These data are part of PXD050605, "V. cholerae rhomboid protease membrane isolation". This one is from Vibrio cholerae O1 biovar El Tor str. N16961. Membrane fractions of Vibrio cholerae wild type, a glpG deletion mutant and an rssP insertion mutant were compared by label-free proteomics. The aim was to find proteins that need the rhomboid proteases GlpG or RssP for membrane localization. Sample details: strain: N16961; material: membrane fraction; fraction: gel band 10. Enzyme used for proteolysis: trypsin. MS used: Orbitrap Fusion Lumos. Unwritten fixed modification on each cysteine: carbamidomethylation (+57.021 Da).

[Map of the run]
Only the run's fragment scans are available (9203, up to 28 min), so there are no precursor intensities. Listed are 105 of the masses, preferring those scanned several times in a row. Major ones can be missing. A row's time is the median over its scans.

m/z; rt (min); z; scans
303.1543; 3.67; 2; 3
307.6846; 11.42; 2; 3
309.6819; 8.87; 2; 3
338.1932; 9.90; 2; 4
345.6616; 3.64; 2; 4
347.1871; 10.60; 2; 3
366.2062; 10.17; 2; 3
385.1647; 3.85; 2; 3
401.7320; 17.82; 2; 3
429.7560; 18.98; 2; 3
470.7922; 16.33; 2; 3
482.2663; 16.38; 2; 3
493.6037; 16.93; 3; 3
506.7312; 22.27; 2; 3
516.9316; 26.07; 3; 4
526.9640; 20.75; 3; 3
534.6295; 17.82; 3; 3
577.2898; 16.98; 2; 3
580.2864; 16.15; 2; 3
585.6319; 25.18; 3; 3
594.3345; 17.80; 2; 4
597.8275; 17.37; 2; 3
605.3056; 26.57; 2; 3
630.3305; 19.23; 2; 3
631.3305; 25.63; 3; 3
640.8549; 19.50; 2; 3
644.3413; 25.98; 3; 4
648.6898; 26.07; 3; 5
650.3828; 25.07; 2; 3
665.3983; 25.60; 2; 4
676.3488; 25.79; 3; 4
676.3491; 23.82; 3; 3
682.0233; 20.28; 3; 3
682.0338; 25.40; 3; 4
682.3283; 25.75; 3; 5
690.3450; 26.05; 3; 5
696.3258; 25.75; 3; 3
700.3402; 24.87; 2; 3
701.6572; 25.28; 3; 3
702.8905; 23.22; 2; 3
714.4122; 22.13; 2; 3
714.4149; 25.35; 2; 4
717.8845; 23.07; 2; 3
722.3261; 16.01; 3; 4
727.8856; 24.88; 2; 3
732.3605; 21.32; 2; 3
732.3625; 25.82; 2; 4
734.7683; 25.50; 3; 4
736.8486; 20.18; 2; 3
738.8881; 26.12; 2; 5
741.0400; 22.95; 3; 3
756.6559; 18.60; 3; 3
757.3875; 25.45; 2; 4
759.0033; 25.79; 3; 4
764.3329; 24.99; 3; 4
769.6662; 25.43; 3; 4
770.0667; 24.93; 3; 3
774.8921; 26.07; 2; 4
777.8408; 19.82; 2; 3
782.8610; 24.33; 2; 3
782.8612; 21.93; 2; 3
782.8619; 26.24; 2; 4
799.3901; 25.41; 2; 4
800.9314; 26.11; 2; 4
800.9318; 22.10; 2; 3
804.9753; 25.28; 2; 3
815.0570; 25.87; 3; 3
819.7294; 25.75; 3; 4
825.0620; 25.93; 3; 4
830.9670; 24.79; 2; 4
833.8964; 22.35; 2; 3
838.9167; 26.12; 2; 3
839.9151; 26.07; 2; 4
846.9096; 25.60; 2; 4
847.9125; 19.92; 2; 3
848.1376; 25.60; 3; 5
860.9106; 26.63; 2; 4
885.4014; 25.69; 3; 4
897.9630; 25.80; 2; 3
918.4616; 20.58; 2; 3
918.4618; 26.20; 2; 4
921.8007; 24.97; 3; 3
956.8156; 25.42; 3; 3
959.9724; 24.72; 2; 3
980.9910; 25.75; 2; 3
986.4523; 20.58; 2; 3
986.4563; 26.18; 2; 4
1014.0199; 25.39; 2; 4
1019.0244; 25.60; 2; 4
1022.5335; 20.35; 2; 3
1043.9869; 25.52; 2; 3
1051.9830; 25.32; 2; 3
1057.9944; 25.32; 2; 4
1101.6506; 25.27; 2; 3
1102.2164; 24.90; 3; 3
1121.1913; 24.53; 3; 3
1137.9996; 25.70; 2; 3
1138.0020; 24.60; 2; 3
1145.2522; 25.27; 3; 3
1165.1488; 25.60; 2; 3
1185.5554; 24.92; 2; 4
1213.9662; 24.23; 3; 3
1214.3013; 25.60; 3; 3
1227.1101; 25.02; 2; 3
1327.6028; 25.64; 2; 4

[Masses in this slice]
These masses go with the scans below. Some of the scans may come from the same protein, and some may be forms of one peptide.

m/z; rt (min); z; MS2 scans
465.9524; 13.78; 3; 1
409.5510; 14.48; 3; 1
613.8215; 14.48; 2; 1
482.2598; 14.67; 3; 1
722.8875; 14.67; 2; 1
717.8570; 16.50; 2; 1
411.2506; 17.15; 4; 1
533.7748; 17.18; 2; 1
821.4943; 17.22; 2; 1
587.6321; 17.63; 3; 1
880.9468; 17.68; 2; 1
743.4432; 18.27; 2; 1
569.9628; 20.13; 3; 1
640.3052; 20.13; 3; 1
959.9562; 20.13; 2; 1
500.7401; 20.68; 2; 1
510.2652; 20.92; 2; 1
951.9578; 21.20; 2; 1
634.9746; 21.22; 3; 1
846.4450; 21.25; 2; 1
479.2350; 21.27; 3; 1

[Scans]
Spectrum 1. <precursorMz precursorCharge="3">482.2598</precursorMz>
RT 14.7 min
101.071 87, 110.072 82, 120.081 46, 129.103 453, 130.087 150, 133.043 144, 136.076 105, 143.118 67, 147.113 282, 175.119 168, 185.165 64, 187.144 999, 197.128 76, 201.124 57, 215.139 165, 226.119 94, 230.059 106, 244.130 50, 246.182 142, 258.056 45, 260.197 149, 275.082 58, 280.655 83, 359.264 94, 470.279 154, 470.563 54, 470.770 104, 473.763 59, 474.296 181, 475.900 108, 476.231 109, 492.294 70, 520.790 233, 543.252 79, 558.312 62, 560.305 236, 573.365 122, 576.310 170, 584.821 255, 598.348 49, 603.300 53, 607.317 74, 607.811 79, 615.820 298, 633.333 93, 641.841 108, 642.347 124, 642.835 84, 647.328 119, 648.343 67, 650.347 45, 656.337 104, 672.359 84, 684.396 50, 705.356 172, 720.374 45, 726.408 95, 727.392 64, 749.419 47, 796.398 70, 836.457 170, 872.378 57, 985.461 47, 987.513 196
Sequence: TLDKDGNQVDIVK 99%
Annotation:
101.071: Imm-Q
129.103: y1-H2O
130.087: y1-NH3
147.113: y1
187.144: a2
197.128: b2-H2O
215.139: b2
246.182: y2
359.264: y3
474.296: y4
558.312: y10²⁺
573.365: y5
607.317: y11-NH3²⁺
615.820: y11²⁺
672.359: y12²⁺
684.396: y6-NH3
987.513: y9

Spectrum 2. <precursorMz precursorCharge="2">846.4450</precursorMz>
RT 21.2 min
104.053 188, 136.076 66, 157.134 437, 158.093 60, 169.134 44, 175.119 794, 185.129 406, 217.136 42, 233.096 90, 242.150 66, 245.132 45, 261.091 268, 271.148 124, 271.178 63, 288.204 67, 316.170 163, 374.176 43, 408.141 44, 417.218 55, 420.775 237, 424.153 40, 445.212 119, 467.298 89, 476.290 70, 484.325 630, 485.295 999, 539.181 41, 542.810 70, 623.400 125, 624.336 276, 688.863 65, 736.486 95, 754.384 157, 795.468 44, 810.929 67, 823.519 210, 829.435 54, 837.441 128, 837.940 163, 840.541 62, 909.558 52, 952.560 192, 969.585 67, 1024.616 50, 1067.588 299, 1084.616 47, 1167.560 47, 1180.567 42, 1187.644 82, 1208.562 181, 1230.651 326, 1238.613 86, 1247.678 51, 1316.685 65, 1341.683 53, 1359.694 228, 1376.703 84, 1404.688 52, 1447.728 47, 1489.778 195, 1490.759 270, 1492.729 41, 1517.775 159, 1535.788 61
Sequence: ALMEYDESLRPVLR 99%
Annotation:
104.053: Imm-M
136.076: Imm-Y
157.134: a2
158.093: y1-NH3
175.119: y1
185.129: b2
217.136: internal LM-CO
233.096: internal ME-CO
245.132: internal LM
261.091: internal ME
271.178: y2-NH3
288.204: y2
316.170: b3
374.176: internal LME
408.141: internal EYD
417.218: a4
420.775: y7²⁺
424.153: internal MEY
445.212: b4
467.298: y4-NH3
476.290: y8-H2O²⁺
484.325: y4
485.295: y8²⁺
539.181: internal MEYD
542.810: y9²⁺
623.400: y5-NH3
624.336: y10²⁺
688.863: y11²⁺
736.486: y6-NH3
754.384: y12²⁺
810.929: y13²⁺
823.519: y7-NH3
837.441: precursor-H2O²⁺
837.940: precursor-H2O²⁺+i
840.541: y7
952.560: y8-NH3
969.585: y8
1067.588: y9-NH3
1084.616: y9
1180.567: a10
1208.562: b10
1230.651: y10-NH3
1247.678: y10
1359.694: y11-NH3
1404.688: b12
1489.778: a13
1517.775: b13

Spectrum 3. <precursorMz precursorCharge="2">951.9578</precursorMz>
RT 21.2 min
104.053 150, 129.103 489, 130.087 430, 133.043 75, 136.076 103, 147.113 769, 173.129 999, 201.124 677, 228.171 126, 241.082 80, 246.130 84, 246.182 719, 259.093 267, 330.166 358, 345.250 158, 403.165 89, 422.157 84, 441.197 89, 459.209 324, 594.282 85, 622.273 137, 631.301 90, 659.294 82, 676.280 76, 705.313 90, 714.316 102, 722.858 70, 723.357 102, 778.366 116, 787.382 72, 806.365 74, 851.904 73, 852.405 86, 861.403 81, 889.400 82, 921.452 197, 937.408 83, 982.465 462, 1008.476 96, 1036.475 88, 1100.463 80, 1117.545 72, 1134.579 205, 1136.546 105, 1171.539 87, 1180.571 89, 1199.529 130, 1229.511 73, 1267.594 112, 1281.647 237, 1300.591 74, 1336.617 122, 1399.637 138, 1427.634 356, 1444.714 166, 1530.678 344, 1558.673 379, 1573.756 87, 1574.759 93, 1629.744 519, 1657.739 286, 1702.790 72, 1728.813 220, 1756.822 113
Sequence: SLEEYFGRPTSCMVVK 99%
Annotation:
104.053: Imm-M
129.103: y1-H2O
130.087: y1-NH3
133.043: Imm-C(cam)
136.076: Imm-Y
147.113: y1
173.129: a2
201.124: b2
228.171: y2-H2O
241.082: internal EE-H2O
246.182: y2
259.093: internal EE
330.166: b3
345.250: y3
422.157: internal EEY
441.197: b4-H2O
459.209: b4
594.282: a5
622.273: b5
676.280: internal PTSCMV
705.313: b12-H2O²⁺
714.316: b12²⁺
722.858: y12²⁺
723.357: y6
787.382: y13²⁺
851.904: y14²⁺
852.405: y14²⁺+i
921.452: y8
982.465: b8
1117.545: y10-NH3
1134.579: y10
1180.571: b10
1267.594: b11
1281.647: y11
1399.637: a12
1427.634: b12
1444.714: y12
1530.678: a13
1558.673: b13
1573.756: y13
1574.759: y13+i
1629.744: a14
1657.739: b14
1702.790: y14
1728.813: a15
1756.822: b15

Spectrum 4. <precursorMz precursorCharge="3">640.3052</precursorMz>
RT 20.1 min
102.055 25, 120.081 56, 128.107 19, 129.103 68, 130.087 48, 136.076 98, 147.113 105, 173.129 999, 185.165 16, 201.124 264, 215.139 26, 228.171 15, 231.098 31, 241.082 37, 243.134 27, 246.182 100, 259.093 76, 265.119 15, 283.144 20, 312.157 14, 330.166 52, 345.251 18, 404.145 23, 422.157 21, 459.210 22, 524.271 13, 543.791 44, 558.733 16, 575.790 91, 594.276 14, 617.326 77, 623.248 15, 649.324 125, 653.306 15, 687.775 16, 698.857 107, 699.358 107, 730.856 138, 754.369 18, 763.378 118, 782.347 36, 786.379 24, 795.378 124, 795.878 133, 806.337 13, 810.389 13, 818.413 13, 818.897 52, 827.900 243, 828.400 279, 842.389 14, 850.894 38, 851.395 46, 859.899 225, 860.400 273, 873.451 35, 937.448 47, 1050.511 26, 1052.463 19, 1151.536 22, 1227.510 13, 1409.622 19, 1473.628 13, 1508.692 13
Relative to scan 3, the neutral mass is about 15.99 Da heavier. Recurring here: that scan's b2, b3, b4, y1, y2 and y3. Shifted by that mass, divided by the ion's charge: scan 3's y8 to 937.448, y12²⁺ to 730.856, y13²⁺ to 795.378, y14²⁺ to 859.899.
Sequence: SLEEYFGRPTSCM(ox)VVK 99%
Annotation:
102.055: Imm-E
120.081: Imm-F
129.103: y1-H2O
130.087: y1-NH3
136.076: Imm-Y
147.113: y1
173.129: y3²⁺
201.124: b2
215.139: internal LE-CO
228.171: y2-H2O
231.098: internal EE-CO
241.082: internal EE-H2O
243.134: internal LE
246.182: y2
259.093: internal EE
312.157: b3-H2O
330.166: b3
345.251: y3
404.145: internal EEY-H2O
422.157: internal EEY
459.210: b4
543.791: y10-CH4SO²⁺
575.790: y10²⁺
617.326: y11-CH4SO²⁺
649.324: y11²⁺
698.857: y12-CH4SO²⁺
699.358: y12-CH4SO²⁺+i
730.856: y12²⁺
763.378: y13-CH4SO²⁺
786.379: y13-H2O²⁺
795.378: y13²⁺
795.878: y13²⁺+i
827.900: y14-CH4SO²⁺
828.400: y14-CH4SO²⁺+i
850.894: y14-H2O²⁺
851.395: y14-H2O²⁺+i
859.899: y14²⁺
860.400: y14²⁺+i
873.451: y8-CH4SO
937.448: y8
1409.622: b12-H2O

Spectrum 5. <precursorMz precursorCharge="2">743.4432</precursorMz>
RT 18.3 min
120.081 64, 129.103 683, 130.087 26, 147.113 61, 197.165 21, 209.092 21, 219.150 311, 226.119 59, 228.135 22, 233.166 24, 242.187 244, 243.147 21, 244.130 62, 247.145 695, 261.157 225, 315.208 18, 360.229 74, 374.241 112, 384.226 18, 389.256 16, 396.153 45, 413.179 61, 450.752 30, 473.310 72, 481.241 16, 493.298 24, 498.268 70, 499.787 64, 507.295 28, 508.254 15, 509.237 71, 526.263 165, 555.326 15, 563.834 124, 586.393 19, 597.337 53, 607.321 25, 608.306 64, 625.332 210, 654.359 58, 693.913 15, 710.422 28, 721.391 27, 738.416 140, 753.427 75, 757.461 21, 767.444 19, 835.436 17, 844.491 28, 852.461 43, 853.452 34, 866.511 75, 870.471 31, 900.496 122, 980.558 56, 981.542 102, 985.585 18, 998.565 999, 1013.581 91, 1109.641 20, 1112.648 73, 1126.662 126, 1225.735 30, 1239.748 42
Sequence: VFIKPGSGNIVINK 99%
Annotation:
120.081: Imm-F
129.103: y1-H2O
130.087: y1-NH3
147.113: y1
219.150: a2
228.135: internal NI
242.187: internal IK
243.147: y2-H2O
244.130: y2-NH3
247.145: b2
261.157: y2
360.229: b3
374.241: y3
384.226: internal GNIV
389.256: internal FIK
413.179: internal PGSGN
450.752: b9²⁺
473.310: y4
499.787: y10²⁺
507.295: b10²⁺
526.263: internal PGSGNI
555.326: y11-NH3²⁺
563.834: y11²⁺
586.393: y5
693.913: y13²⁺
757.461: y7
844.491: y8
900.496: b9
980.558: y10-H2O
981.542: y10-NH3
985.585: a10
998.565: y10
1013.581: b10
1109.641: y11-NH3
1112.648: b11
1126.662: y11
1225.735: b12
1239.748: y12

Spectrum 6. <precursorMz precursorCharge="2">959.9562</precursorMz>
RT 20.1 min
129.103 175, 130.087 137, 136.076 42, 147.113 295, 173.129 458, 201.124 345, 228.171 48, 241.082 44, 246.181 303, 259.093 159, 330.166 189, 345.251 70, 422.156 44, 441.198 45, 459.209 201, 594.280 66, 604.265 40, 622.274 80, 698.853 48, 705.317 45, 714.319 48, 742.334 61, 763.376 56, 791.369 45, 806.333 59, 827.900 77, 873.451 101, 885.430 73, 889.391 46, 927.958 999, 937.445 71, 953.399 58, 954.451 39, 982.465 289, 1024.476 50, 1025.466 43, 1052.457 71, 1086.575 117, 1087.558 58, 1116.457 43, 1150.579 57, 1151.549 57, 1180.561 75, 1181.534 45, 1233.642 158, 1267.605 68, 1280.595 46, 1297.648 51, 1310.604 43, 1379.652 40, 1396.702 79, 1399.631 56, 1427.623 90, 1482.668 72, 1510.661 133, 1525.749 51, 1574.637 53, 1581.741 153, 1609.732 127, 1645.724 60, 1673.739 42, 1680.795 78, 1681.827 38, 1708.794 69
The same neutral mass as scan 4, in a different charge state and at about the same time. The peaks in common include scan 4's b2, b3, b4, y1, y2, y3 and y8.
Sequence: SLEEYFGRPTSCM(ox)VVK 99%
Annotation:
129.103: y1-H2O
130.087: y1-NH3
136.076: Imm-Y
147.113: y1
173.129: a2
201.124: b2
228.171: y2-H2O
241.082: internal EE-H2O
246.181: y2
259.093: internal EE
330.166: b3
345.251: y3
422.156: internal EEY
441.198: b4-H2O
459.209: b4
594.280: a5
604.265: b5-H2O
622.274: b5
705.317: b12-H2O²⁺
714.319: b12²⁺
873.451: y8-CH4SO
927.958: precursor-CH4SO²⁺
937.445: y8
982.465: b8
1086.575: y10-CH4SO
1150.579: y10
1180.561: b10
1233.642: y11-CH4SO
1267.605: b11
1297.648: y11
1396.702: y12-CH4SO
1399.631: a12
1427.623: b12
1510.661: b13-CH4SO
1525.749: y13-CH4SO
1609.732: b14-CH4SO
1673.739: b14
1708.794: b15-CH4SO

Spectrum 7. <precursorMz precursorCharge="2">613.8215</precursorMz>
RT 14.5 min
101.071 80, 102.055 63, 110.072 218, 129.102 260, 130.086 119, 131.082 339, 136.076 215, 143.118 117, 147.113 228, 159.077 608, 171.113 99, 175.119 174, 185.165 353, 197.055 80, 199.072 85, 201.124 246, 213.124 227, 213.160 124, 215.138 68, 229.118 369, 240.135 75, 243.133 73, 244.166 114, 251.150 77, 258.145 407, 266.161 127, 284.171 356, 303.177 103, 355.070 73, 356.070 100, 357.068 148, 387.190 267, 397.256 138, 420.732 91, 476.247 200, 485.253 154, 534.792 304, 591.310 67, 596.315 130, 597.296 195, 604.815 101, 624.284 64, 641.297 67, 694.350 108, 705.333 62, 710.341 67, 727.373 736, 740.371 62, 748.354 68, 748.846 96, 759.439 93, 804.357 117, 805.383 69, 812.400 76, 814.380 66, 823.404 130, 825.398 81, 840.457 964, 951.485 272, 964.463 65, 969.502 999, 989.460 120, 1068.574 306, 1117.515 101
Sequence: SAVELNSELHK 99%
Annotation:
102.055: Imm-E
110.072: Imm-H
129.102: y1-H2O
130.086: y1-NH3
131.082: a2
143.118: internal AV-CO
147.113: y1
159.077: b2
171.113: internal AV
201.124: internal VE-CO
215.138: internal EL-CO
229.118: internal VE
240.135: b3-H2O
243.133: internal EL
251.150: internal LH
258.145: b3
266.161: y2-H2O
284.171: y2
387.190: b4
397.256: y3
420.732: y7²⁺
476.247: y8-H2O²⁺
485.253: y8²⁺
534.792: y9²⁺
604.815: precursor-H2O²⁺
710.341: y6-NH3
727.373: y6
840.457: y7
951.485: y8-H2O
969.502: y8
1068.574: y9

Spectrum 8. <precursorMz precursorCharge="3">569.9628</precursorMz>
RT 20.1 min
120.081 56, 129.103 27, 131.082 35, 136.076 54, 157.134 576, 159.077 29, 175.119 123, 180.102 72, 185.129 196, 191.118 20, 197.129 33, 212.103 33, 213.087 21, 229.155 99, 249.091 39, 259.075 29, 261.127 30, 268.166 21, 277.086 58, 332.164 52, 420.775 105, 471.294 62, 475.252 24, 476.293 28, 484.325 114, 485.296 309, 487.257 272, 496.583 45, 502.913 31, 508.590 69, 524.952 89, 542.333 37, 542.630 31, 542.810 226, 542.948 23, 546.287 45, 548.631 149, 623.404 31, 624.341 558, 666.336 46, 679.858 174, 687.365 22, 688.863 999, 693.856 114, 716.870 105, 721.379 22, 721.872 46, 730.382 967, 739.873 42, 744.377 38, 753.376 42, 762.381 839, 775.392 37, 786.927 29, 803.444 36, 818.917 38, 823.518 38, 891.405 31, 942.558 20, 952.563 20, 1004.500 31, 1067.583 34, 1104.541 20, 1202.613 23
Relative to scan 2, this peptide measures about 15.99 Da heavier. The peaks in common include that scan's b2, y1, y4, y7²⁺, y8²⁺, y9²⁺, y10²⁺ and y11²⁺. Shifted by that mass, divided by the ion's charge: that scan's b3 to 332.164, y12²⁺ to 762.381, y13²⁺ to 818.917.
Sequence: ALM(ox)EYDESLRPVLR 99%
Annotation:
136.076: Imm-Y
157.134: a2
175.119: y1
185.129: b2
197.129: internal PV
249.091: internal M(ox)E-CO
259.075: internal M(ox)E-H2O
261.127: internal LM(ox)
268.166: b3-CH4SO
277.086: internal M(ox)E
332.164: b3
420.775: y7²⁺
476.293: y8-H2O²⁺
484.325: y4
485.296: y8²⁺
508.590: y12³⁺
542.810: y9²⁺
546.287: y13³⁺
548.631: precursor-CH4SO³⁺
623.404: y5-NH3
624.341: y10²⁺
679.858: y11-H2O²⁺
688.863: y11²⁺
730.382: y12-CH4SO²⁺
753.376: y12-H2O²⁺
762.381: y12²⁺
786.927: y13-CH4SO²⁺
818.917: y13²⁺
823.518: y7-NH3
952.563: y8-NH3
1067.583: y9-NH3

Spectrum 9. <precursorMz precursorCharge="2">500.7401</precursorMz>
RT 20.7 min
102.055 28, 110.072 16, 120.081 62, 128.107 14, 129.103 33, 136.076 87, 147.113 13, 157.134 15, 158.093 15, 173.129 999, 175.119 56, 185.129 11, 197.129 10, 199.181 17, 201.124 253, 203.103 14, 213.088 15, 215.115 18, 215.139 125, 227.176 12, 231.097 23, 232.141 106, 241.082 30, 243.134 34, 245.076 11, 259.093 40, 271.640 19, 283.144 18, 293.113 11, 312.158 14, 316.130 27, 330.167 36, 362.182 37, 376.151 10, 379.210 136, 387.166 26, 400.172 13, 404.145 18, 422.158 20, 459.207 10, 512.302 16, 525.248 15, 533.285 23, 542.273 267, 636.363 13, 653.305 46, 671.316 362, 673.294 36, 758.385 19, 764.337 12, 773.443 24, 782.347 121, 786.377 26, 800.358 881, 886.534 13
Against scan 3, the neutral mass is about 902.44 Da lighter. Recurring here: that scan's b2, b3 and b4. Shifted by that mass, divided by the ion's charge: scan 3's y10 to 232.141 (y2 here), y11 to 379.210 (y3 here), y12 to 542.273 (y4 here), y12²⁺ to 271.640 (y4²⁺ here), y13 to 671.316 (y5 here).
Sequence: SLEEYFGR 99%
Annotation:
102.055: Imm-E
120.081: Imm-F
136.076: Imm-Y
158.093: y1-NH3
173.129: a2
175.119: y1
201.124: b2
215.115: y2-NH3
215.139: internal LE-CO
231.097: internal EE-CO
232.141: y2
241.082: internal EE-H2O
243.134: internal LE
259.093: internal EE
271.640: y4²⁺
293.113: internal EY
312.158: b3-H2O
330.167: b3
362.182: y3-NH3
379.210: y3
404.145: internal EEY-H2O
422.158: internal EEY
459.207: b4
525.248: y4-NH3
542.273: y4
653.305: y5-H2O
671.316: y5
782.347: y6-H2O
800.358: y6

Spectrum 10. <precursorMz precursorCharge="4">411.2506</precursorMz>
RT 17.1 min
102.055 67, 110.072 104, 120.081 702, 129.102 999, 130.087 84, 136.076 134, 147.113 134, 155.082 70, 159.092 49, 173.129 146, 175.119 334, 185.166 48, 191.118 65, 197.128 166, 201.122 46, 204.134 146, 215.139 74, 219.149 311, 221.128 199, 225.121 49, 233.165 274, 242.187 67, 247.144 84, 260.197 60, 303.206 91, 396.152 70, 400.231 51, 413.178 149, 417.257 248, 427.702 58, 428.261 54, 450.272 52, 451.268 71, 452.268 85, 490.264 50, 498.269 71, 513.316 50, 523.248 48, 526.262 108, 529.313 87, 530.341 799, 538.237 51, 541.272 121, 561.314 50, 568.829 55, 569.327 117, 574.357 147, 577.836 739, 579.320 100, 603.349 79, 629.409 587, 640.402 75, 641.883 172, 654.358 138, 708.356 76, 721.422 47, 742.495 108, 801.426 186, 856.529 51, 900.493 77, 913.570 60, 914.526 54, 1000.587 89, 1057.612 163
Compared with scan 5, this peptide measures about 156.10 Da heavier. Recurring here: that scan's b2 and b9. Moved by the same mass: scan 5's y2 to 417.257 (y3 here), y3 to 530.341 (y4 here), y4 to 629.409 (y5 here), y5 to 742.495 (y6 here), y8 to 1000.587 (y9 here).
Sequence: VFIKPGSGNIVINKR 99%
Annotation:
120.081: Imm-F
155.082: internal PG
175.119: y1
219.149: a2
242.187: internal IK
247.144: b2
400.231: y3-NH3
413.178: internal PGSGN
417.257: y3
428.261: y12³⁺
513.316: y4-NH3
526.262: internal PGSGNI
529.313: y10²⁺
530.341: y4
568.829: y11-H2O²⁺
569.327: y11-NH3²⁺
577.836: y11²⁺
629.409: y5
641.883: y12²⁺
742.495: y6
856.529: y7
900.493: b9
1000.587: y9
1057.612: y10

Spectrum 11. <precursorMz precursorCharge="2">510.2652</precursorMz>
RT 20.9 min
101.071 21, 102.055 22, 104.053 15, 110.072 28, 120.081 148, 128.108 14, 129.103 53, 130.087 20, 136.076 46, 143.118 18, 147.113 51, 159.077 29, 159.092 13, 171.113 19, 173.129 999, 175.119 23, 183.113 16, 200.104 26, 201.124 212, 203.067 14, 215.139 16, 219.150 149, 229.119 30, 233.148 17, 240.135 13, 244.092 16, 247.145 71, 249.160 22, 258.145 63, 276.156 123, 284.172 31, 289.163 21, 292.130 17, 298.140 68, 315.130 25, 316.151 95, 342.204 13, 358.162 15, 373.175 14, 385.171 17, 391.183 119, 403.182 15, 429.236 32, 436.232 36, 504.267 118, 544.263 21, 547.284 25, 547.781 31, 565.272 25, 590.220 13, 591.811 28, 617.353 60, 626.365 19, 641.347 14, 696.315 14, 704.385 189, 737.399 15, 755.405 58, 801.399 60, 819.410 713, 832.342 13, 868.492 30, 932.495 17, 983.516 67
Sequence: SLDSLLDEK 99%
Annotation:
102.055: Imm-E
129.103: y1-H2O
130.087: y1-NH3
147.113: y1
173.129: a2
183.113: b2-H2O
201.124: b2
203.067: internal DS
229.119: internal LD
258.145: y2-H2O
276.156: y2
298.140: b3-H2O
316.151: b3
342.204: internal LLD
358.162: internal LDE
373.175: y3-H2O
385.171: b4-H2O
391.183: y3
403.182: b4
429.236: internal LDSL
504.267: y4
617.353: y5
704.385: y6
801.399: y7-H2O
819.410: y7
932.495: y8
Likely also present: SSHDYLEMEFGGR/3 at m/z 509.89, with y1 175.119, y3 289.163, y4 436.232, y5 565.272, b5 590.220, y6 696.315

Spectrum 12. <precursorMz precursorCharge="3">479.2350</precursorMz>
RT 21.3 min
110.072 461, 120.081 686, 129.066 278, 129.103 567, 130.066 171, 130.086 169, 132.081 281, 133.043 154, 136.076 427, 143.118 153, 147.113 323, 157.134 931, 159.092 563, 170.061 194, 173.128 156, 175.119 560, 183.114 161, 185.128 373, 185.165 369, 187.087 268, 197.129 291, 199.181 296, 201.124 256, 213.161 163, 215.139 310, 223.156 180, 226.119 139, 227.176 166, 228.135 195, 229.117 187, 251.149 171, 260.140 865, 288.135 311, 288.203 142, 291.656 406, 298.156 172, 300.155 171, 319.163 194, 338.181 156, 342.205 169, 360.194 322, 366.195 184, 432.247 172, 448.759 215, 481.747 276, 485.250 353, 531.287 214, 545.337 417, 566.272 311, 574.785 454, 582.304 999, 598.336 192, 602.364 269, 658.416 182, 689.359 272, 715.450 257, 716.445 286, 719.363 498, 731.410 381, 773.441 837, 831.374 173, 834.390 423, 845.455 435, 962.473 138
Sequence: TWWKDHPFYR 99%
Annotation:
110.072: Imm-H
120.081: Imm-F
136.076: Imm-Y
159.092: Imm-W
175.119: y1
260.140: a2
288.135: b2
291.656: y4²⁺
338.181: y2
481.747: y7²⁺
485.250: y3
566.272: y8-NH3²⁺
574.785: y8²⁺
582.304: y4
719.363: y5
834.390: y6
962.473: y7

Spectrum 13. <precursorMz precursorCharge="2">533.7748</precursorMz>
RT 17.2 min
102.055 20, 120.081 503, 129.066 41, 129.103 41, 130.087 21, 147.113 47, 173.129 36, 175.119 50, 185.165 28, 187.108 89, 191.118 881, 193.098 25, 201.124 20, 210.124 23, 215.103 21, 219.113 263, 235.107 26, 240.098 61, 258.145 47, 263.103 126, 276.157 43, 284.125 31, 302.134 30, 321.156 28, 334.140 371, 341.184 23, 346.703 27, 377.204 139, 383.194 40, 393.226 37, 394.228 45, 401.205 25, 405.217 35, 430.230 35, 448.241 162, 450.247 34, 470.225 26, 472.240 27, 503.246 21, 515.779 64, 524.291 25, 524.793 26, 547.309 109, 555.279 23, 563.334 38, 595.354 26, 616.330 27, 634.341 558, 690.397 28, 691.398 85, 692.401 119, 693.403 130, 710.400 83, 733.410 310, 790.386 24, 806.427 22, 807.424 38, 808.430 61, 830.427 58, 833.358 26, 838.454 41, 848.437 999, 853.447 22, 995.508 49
Sequence: AFDVSVATEK 99%
Annotation:
102.055: Imm-E
120.081: Imm-F
129.103: y1-H2O
130.087: y1-NH3
147.113: y1
187.108: internal VS
191.118: a2
215.103: internal DV
219.113: b2
235.107: internal FD-CO
258.145: y2-H2O
263.103: internal FD
276.157: y2
284.125: internal DVS-H2O
302.134: internal DVS
334.140: b3
377.204: y3
401.205: internal DVSV
430.230: y4-H2O
448.241: y4
547.309: y5
616.330: y6-H2O
634.341: y6
733.410: y7
830.427: y8-H2O
848.437: y8
995.508: y9

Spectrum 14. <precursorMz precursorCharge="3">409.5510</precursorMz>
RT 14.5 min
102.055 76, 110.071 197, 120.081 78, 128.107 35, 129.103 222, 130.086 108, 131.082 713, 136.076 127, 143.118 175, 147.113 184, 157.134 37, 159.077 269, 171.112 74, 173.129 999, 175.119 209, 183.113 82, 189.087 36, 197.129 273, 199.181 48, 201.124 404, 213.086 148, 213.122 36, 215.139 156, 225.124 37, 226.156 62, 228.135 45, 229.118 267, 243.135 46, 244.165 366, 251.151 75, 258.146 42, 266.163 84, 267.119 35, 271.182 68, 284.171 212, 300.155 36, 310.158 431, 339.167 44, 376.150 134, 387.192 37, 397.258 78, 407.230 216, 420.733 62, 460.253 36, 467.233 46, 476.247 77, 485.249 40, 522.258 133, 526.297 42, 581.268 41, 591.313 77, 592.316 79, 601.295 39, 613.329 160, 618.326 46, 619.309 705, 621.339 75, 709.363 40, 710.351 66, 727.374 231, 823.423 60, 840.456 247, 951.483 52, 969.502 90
Same neutral mass as scan 7, at another charge and at about the same time. The peaks in common include that scan's y1, y2, y3, y6, y7, y7²⁺, y8 and y8²⁺.
Sequence: SAVELNSELHK 99%
Annotation:
102.055: Imm-E
110.071: Imm-H
129.103: y1-H2O
130.086: y1-NH3
131.082: a2
147.113: y1
159.077: b2
258.146: b3
266.163: y2-H2O
284.171: y2
300.155: internal AVE
387.192: b4
397.258: y3
420.733: y7²⁺
476.247: y8-H2O²⁺
485.249: y8²⁺
526.297: y4
613.329: y5
709.363: y6-H2O
710.351: y6-NH3
727.374: y6
823.423: y7-NH3
840.456: y7
951.483: y8-H2O
969.502: y8

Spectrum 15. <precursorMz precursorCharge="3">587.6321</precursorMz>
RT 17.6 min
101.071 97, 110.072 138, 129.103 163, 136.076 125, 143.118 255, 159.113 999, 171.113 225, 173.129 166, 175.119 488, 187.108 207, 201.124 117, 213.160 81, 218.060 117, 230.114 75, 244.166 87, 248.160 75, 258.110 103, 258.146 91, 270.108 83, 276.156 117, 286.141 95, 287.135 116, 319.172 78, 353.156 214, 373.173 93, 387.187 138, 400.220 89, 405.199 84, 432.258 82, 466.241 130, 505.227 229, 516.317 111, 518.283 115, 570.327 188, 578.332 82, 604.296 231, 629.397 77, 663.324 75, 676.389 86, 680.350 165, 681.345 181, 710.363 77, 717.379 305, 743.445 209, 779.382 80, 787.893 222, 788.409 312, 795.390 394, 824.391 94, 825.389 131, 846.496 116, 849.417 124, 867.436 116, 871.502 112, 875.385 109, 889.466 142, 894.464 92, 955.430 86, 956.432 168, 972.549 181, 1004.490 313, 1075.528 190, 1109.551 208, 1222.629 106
Sequence: SVSQHINTVNYLEEK 99%
Annotation:
101.071: Imm-Q
110.072: Imm-H
129.103: y1-H2O
136.076: Imm-Y
159.113: a2
187.108: b2
258.146: y2-H2O
276.156: y2
353.156: internal SQH
387.187: y3-H2O
405.199: y3
466.241: internal SQHI
518.283: y4
680.350: y11²⁺
681.345: y5
779.382: y13-NH3²⁺
787.893: y13²⁺
795.390: y6
849.417: b8-H2O
867.436: b8
894.464: y7
1109.551: y9
1222.629: y10
Likely also present: GCMDNYLSGR/2 at m/z 586.74, with y1 175.119, b2 218.060, y3 319.172, y4 432.258, y7 824.391, y8 955.430

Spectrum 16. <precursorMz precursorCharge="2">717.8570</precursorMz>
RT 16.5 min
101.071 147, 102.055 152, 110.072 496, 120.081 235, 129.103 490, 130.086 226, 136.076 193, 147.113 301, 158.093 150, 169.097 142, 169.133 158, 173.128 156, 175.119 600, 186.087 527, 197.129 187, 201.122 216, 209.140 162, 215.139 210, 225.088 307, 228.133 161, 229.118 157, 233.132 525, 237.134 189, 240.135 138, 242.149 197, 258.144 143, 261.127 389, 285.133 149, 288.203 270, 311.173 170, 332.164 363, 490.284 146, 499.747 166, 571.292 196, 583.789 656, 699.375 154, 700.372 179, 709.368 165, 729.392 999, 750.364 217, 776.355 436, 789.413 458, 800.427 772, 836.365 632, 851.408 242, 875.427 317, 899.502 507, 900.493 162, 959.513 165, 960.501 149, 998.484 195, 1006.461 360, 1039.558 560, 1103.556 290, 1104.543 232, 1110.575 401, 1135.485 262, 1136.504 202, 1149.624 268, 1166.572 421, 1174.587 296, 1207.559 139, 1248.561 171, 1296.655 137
Sequence: M(ox)LAGM(ox)VAPTGGEIR 99%
Annotation:
102.055: Imm-E
158.093: y1-NH3
175.119: y1
197.129: b2-CH4SO
233.132: a2
242.149: internal LAG
261.127: b2
288.203: y2
332.164: b3
571.292: b6-CH4SO
729.392: y7
800.427: y8
899.502: y9
1039.558: y11-CH4SO
1103.556: y11
1174.587: y12

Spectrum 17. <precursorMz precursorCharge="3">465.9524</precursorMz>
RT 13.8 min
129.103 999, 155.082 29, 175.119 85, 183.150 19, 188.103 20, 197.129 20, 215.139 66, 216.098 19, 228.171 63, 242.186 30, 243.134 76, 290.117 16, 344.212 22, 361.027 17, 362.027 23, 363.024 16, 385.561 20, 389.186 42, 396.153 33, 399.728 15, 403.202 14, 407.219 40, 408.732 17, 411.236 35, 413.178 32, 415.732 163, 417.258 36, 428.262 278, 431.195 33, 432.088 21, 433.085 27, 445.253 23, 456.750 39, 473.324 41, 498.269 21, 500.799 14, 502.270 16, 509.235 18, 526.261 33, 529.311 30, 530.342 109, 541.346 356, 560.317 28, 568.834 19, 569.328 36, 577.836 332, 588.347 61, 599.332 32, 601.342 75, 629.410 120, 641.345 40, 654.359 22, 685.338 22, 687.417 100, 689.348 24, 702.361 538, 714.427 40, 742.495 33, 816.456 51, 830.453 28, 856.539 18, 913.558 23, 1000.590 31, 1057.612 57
Against scan 10, the neutral mass is about 246.14 Da lighter. Shared peaks include scan 10's y4, y5, y6, y7, y9, y10, y10²⁺ and y11²⁺. Shifted by that mass: scan 10's b9 to 654.359 (b7 here).
Sequence: IKPGSGNIVINKR 99%
Annotation:
175.119: y1
242.186: b2
385.561: y11³⁺
413.178: internal PGSGN
417.258: y3
500.799: y9²⁺
526.261: internal PGSGNI
529.311: y10²⁺
530.342: y4
568.834: y11-H2O²⁺
569.328: y11-NH3²⁺
577.836: y11²⁺
629.410: y5
654.359: b7
742.495: y6
856.539: y7
913.558: y8
1000.590: y9
1057.612: y10

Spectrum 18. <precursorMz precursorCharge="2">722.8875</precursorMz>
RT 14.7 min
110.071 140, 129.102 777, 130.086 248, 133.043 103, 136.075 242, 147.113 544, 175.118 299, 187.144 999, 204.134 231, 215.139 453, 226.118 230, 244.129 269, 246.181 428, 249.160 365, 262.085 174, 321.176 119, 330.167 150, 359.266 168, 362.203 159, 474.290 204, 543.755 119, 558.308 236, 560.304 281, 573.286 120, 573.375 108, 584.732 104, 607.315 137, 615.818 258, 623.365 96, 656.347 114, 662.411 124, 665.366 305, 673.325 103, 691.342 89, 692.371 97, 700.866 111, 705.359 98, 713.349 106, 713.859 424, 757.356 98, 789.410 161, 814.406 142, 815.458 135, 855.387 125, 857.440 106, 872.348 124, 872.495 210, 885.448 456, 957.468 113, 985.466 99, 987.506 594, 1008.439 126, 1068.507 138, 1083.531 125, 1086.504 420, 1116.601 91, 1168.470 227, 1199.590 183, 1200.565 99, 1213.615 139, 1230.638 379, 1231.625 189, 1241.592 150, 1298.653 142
Same neutral mass as scan 1, at another charge and at about the same time. The peaks in common include that scan's b2, y1, y2, y3, y4, y9, y10²⁺ and y11²⁺.
Sequence: TLDKDGNQVDIVK 99%
Annotation:
129.102: y1-H2O
130.086: y1-NH3
147.113: y1
187.144: a2
215.139: b2
244.129: internal DK
246.181: y2
330.167: b3
359.266: y3
474.290: y4
543.755: b10²⁺
558.308: y10²⁺
573.286: b5
607.315: y11-NH3²⁺
615.818: y11²⁺
815.458: y7
855.387: b8-NH3
872.495: y8
987.506: y9
1068.507: b10-H2O
1086.504: b10
1199.590: b11
1213.615: y11-NH3
1230.638: y11
1298.653: b12

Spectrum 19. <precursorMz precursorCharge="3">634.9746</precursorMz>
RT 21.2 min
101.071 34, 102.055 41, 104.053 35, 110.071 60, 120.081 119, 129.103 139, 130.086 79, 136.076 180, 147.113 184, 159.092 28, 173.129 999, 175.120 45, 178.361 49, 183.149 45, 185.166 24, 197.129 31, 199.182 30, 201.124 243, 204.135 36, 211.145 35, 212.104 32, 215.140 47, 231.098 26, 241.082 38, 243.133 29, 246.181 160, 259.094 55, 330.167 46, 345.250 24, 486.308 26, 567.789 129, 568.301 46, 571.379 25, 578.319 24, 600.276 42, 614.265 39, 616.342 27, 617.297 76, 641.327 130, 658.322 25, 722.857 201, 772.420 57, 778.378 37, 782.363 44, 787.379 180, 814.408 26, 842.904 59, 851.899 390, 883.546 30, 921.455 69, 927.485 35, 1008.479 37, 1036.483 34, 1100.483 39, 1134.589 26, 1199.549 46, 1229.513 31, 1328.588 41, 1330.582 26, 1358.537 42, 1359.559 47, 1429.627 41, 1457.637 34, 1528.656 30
Same neutral mass as scan 3, at another charge and at about the same time. Shared peaks include that scan's b3, y1, y2, y3, y8, y12²⁺, y13²⁺ and y14²⁺.
Sequence: SLEEYFGRPTSCMVVK 99%
Annotation:
102.055: Imm-E
104.053: Imm-M
120.081: Imm-F
129.103: y1-H2O
130.086: y1-NH3
136.076: Imm-Y
147.113: y1
173.129: y3²⁺
201.124: b2
215.140: internal LE-CO
231.098: internal EE-CO
241.082: internal EE-H2O
243.133: internal LE
246.181: y2
259.094: internal EE
330.167: b3
345.250: y3
567.789: y10²⁺
641.327: y11²⁺
722.857: y12²⁺
778.378: y13-H2O²⁺
787.379: y13²⁺
842.904: y14-H2O²⁺
851.899: y14²⁺
921.455: y8

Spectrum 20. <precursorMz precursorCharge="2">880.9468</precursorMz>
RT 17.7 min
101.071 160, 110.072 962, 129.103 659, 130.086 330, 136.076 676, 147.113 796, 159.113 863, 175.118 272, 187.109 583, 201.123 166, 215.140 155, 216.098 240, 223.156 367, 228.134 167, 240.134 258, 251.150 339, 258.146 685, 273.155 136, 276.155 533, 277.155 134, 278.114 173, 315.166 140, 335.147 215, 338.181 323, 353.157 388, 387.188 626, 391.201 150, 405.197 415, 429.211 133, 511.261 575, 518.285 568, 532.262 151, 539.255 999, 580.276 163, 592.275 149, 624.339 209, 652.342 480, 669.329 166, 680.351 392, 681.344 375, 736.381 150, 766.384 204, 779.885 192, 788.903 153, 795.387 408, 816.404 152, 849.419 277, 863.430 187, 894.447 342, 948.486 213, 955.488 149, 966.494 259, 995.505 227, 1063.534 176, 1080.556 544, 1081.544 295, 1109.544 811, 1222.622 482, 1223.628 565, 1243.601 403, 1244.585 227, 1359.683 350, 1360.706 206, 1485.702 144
Same neutral mass as scan 15, at another charge and at about the same time. The peaks in common include scan 15's y3, y4, y5, y6, y7, y9, y10 and y11²⁺.
Sequence: SVSQHINTVNYLEEK 99%
Annotation:
101.071: Imm-Q
110.072: Imm-H
129.103: y1-H2O
130.086: y1-NH3
136.076: Imm-Y
147.113: y1
159.113: a2
187.109: b2
201.123: internal TV
216.098: internal SQ
223.156: internal HI-CO
228.134: internal IN
251.150: internal HI
258.146: y2-H2O
276.155: y2
277.155: internal YL
278.114: internal NY
315.166: internal VSQ
335.147: internal SQH-H2O
353.157: internal SQH
387.188: y3-H2O
405.197: y3
429.211: internal NTVN
511.261: a5
518.285: y4
532.262: b10-NH3²⁺
539.255: b5
652.342: b6
680.351: y11²⁺
681.344: y5
766.384: b7
795.387: y6
849.419: b8-H2O
894.447: y7
948.486: b9-H2O
966.494: b9
995.505: y8
1063.534: b10-NH3
1080.556: b10
1109.544: y9
1222.622: y10
1223.628: y10+i
1243.601: b11
1359.683: y11

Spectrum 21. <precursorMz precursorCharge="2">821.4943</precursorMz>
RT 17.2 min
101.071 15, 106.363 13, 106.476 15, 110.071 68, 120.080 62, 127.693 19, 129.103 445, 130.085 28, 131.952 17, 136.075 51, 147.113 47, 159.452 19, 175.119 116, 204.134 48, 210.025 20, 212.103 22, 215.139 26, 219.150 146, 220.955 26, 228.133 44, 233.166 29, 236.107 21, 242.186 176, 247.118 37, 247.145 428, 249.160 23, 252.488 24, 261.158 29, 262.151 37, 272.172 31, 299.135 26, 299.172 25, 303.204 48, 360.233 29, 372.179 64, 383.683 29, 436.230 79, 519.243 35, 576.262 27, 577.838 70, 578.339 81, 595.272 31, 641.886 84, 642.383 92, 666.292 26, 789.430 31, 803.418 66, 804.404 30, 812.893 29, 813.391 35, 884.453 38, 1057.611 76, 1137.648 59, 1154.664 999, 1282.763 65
The same neutral mass as scan 10, at another charge and at about the same time. Recurring here: scan 10's b2, y1, y10, y11²⁺ and y12²⁺.
Sequence: VFIKPGSGNIVINKR 90%
Annotation:
120.080: Imm-F
175.119: y1
219.150: a2
228.133: internal NI
233.166: internal FI-CO
242.186: internal IK
247.145: b2
261.158: internal FI
299.135: internal PGSG
360.233: b3
577.838: y11²⁺
578.339: y11²⁺+i
641.886: y12²⁺
642.383: y12²⁺+i
1057.611: y10
1137.648: y11-NH3
1154.664: y11
1282.763: y12

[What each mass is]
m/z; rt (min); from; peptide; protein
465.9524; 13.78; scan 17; IKPGSGNIVINKR; rpsI
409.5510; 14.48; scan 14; SAVELNSELHK; dapD
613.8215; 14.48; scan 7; SAVELNSELHK; dapD
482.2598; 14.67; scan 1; TLDKDGNQVDIVK; dapD
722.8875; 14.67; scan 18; TLDKDGNQVDIVK; dapD
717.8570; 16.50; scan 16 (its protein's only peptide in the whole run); M(ox)LAGM(ox)VAPTGGEIR; Peptide ABC transporter, ATP-binding protein (Q9KRF8) (rests on one peptide)
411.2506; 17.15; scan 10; VFIKPGSGNIVINKR; rpsI
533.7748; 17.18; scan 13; AFDVSVATEK; epsI
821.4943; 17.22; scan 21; VFIKPGSGNIVINKR; rpsI
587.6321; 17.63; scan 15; SVSQHINTVNYLEEK; epsI
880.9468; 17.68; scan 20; SVSQHINTVNYLEEK; epsI
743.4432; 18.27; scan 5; VFIKPGSGNIVINK; rpsI
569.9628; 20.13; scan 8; ALM(ox)EYDESLRPVLR; rpsI
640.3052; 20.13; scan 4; SLEEYFGRPTSCM(ox)VVK; rpsI
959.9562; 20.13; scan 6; SLEEYFGRPTSCM(ox)VVK; rpsI
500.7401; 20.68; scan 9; SLEEYFGR; rpsI
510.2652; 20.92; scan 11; SLDSLLDEK; RNA polymerase sigma factor (Q9KT60)
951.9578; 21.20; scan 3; SLEEYFGRPTSCMVVK; rpsI
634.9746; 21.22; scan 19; SLEEYFGRPTSCMVVK; rpsI
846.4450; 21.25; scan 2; ALMEYDESLRPVLR; rpsI
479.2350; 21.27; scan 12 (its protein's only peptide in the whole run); TWWKDHPFYR; frdC (rests on one peptide)

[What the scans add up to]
- Scans 1, 7, 14 and 18: 2 peptides of 2,3,4,5-tetrahydropyridine-2,6-dicarboxylate N-succinyltransferase (dapD, Q9KPN7). These scans cover residues 291-303 and 331-341 of its 343 residues.
- Scans 2, 3, 4, 5, 6, 8, 9, 10, 17, 19 and 21: 6 peptides of Small ribosomal subunit protein uS9 (rpsI, Q9KUF0). These scans cover residues 19-49 and 86-99 of its 130 residues.
- Scans 13, 15 and 20: 2 peptides of Type II secretion system protein I (epsI, P45775). These scans cover residues 29-43 and 94-103 of its 117 residues.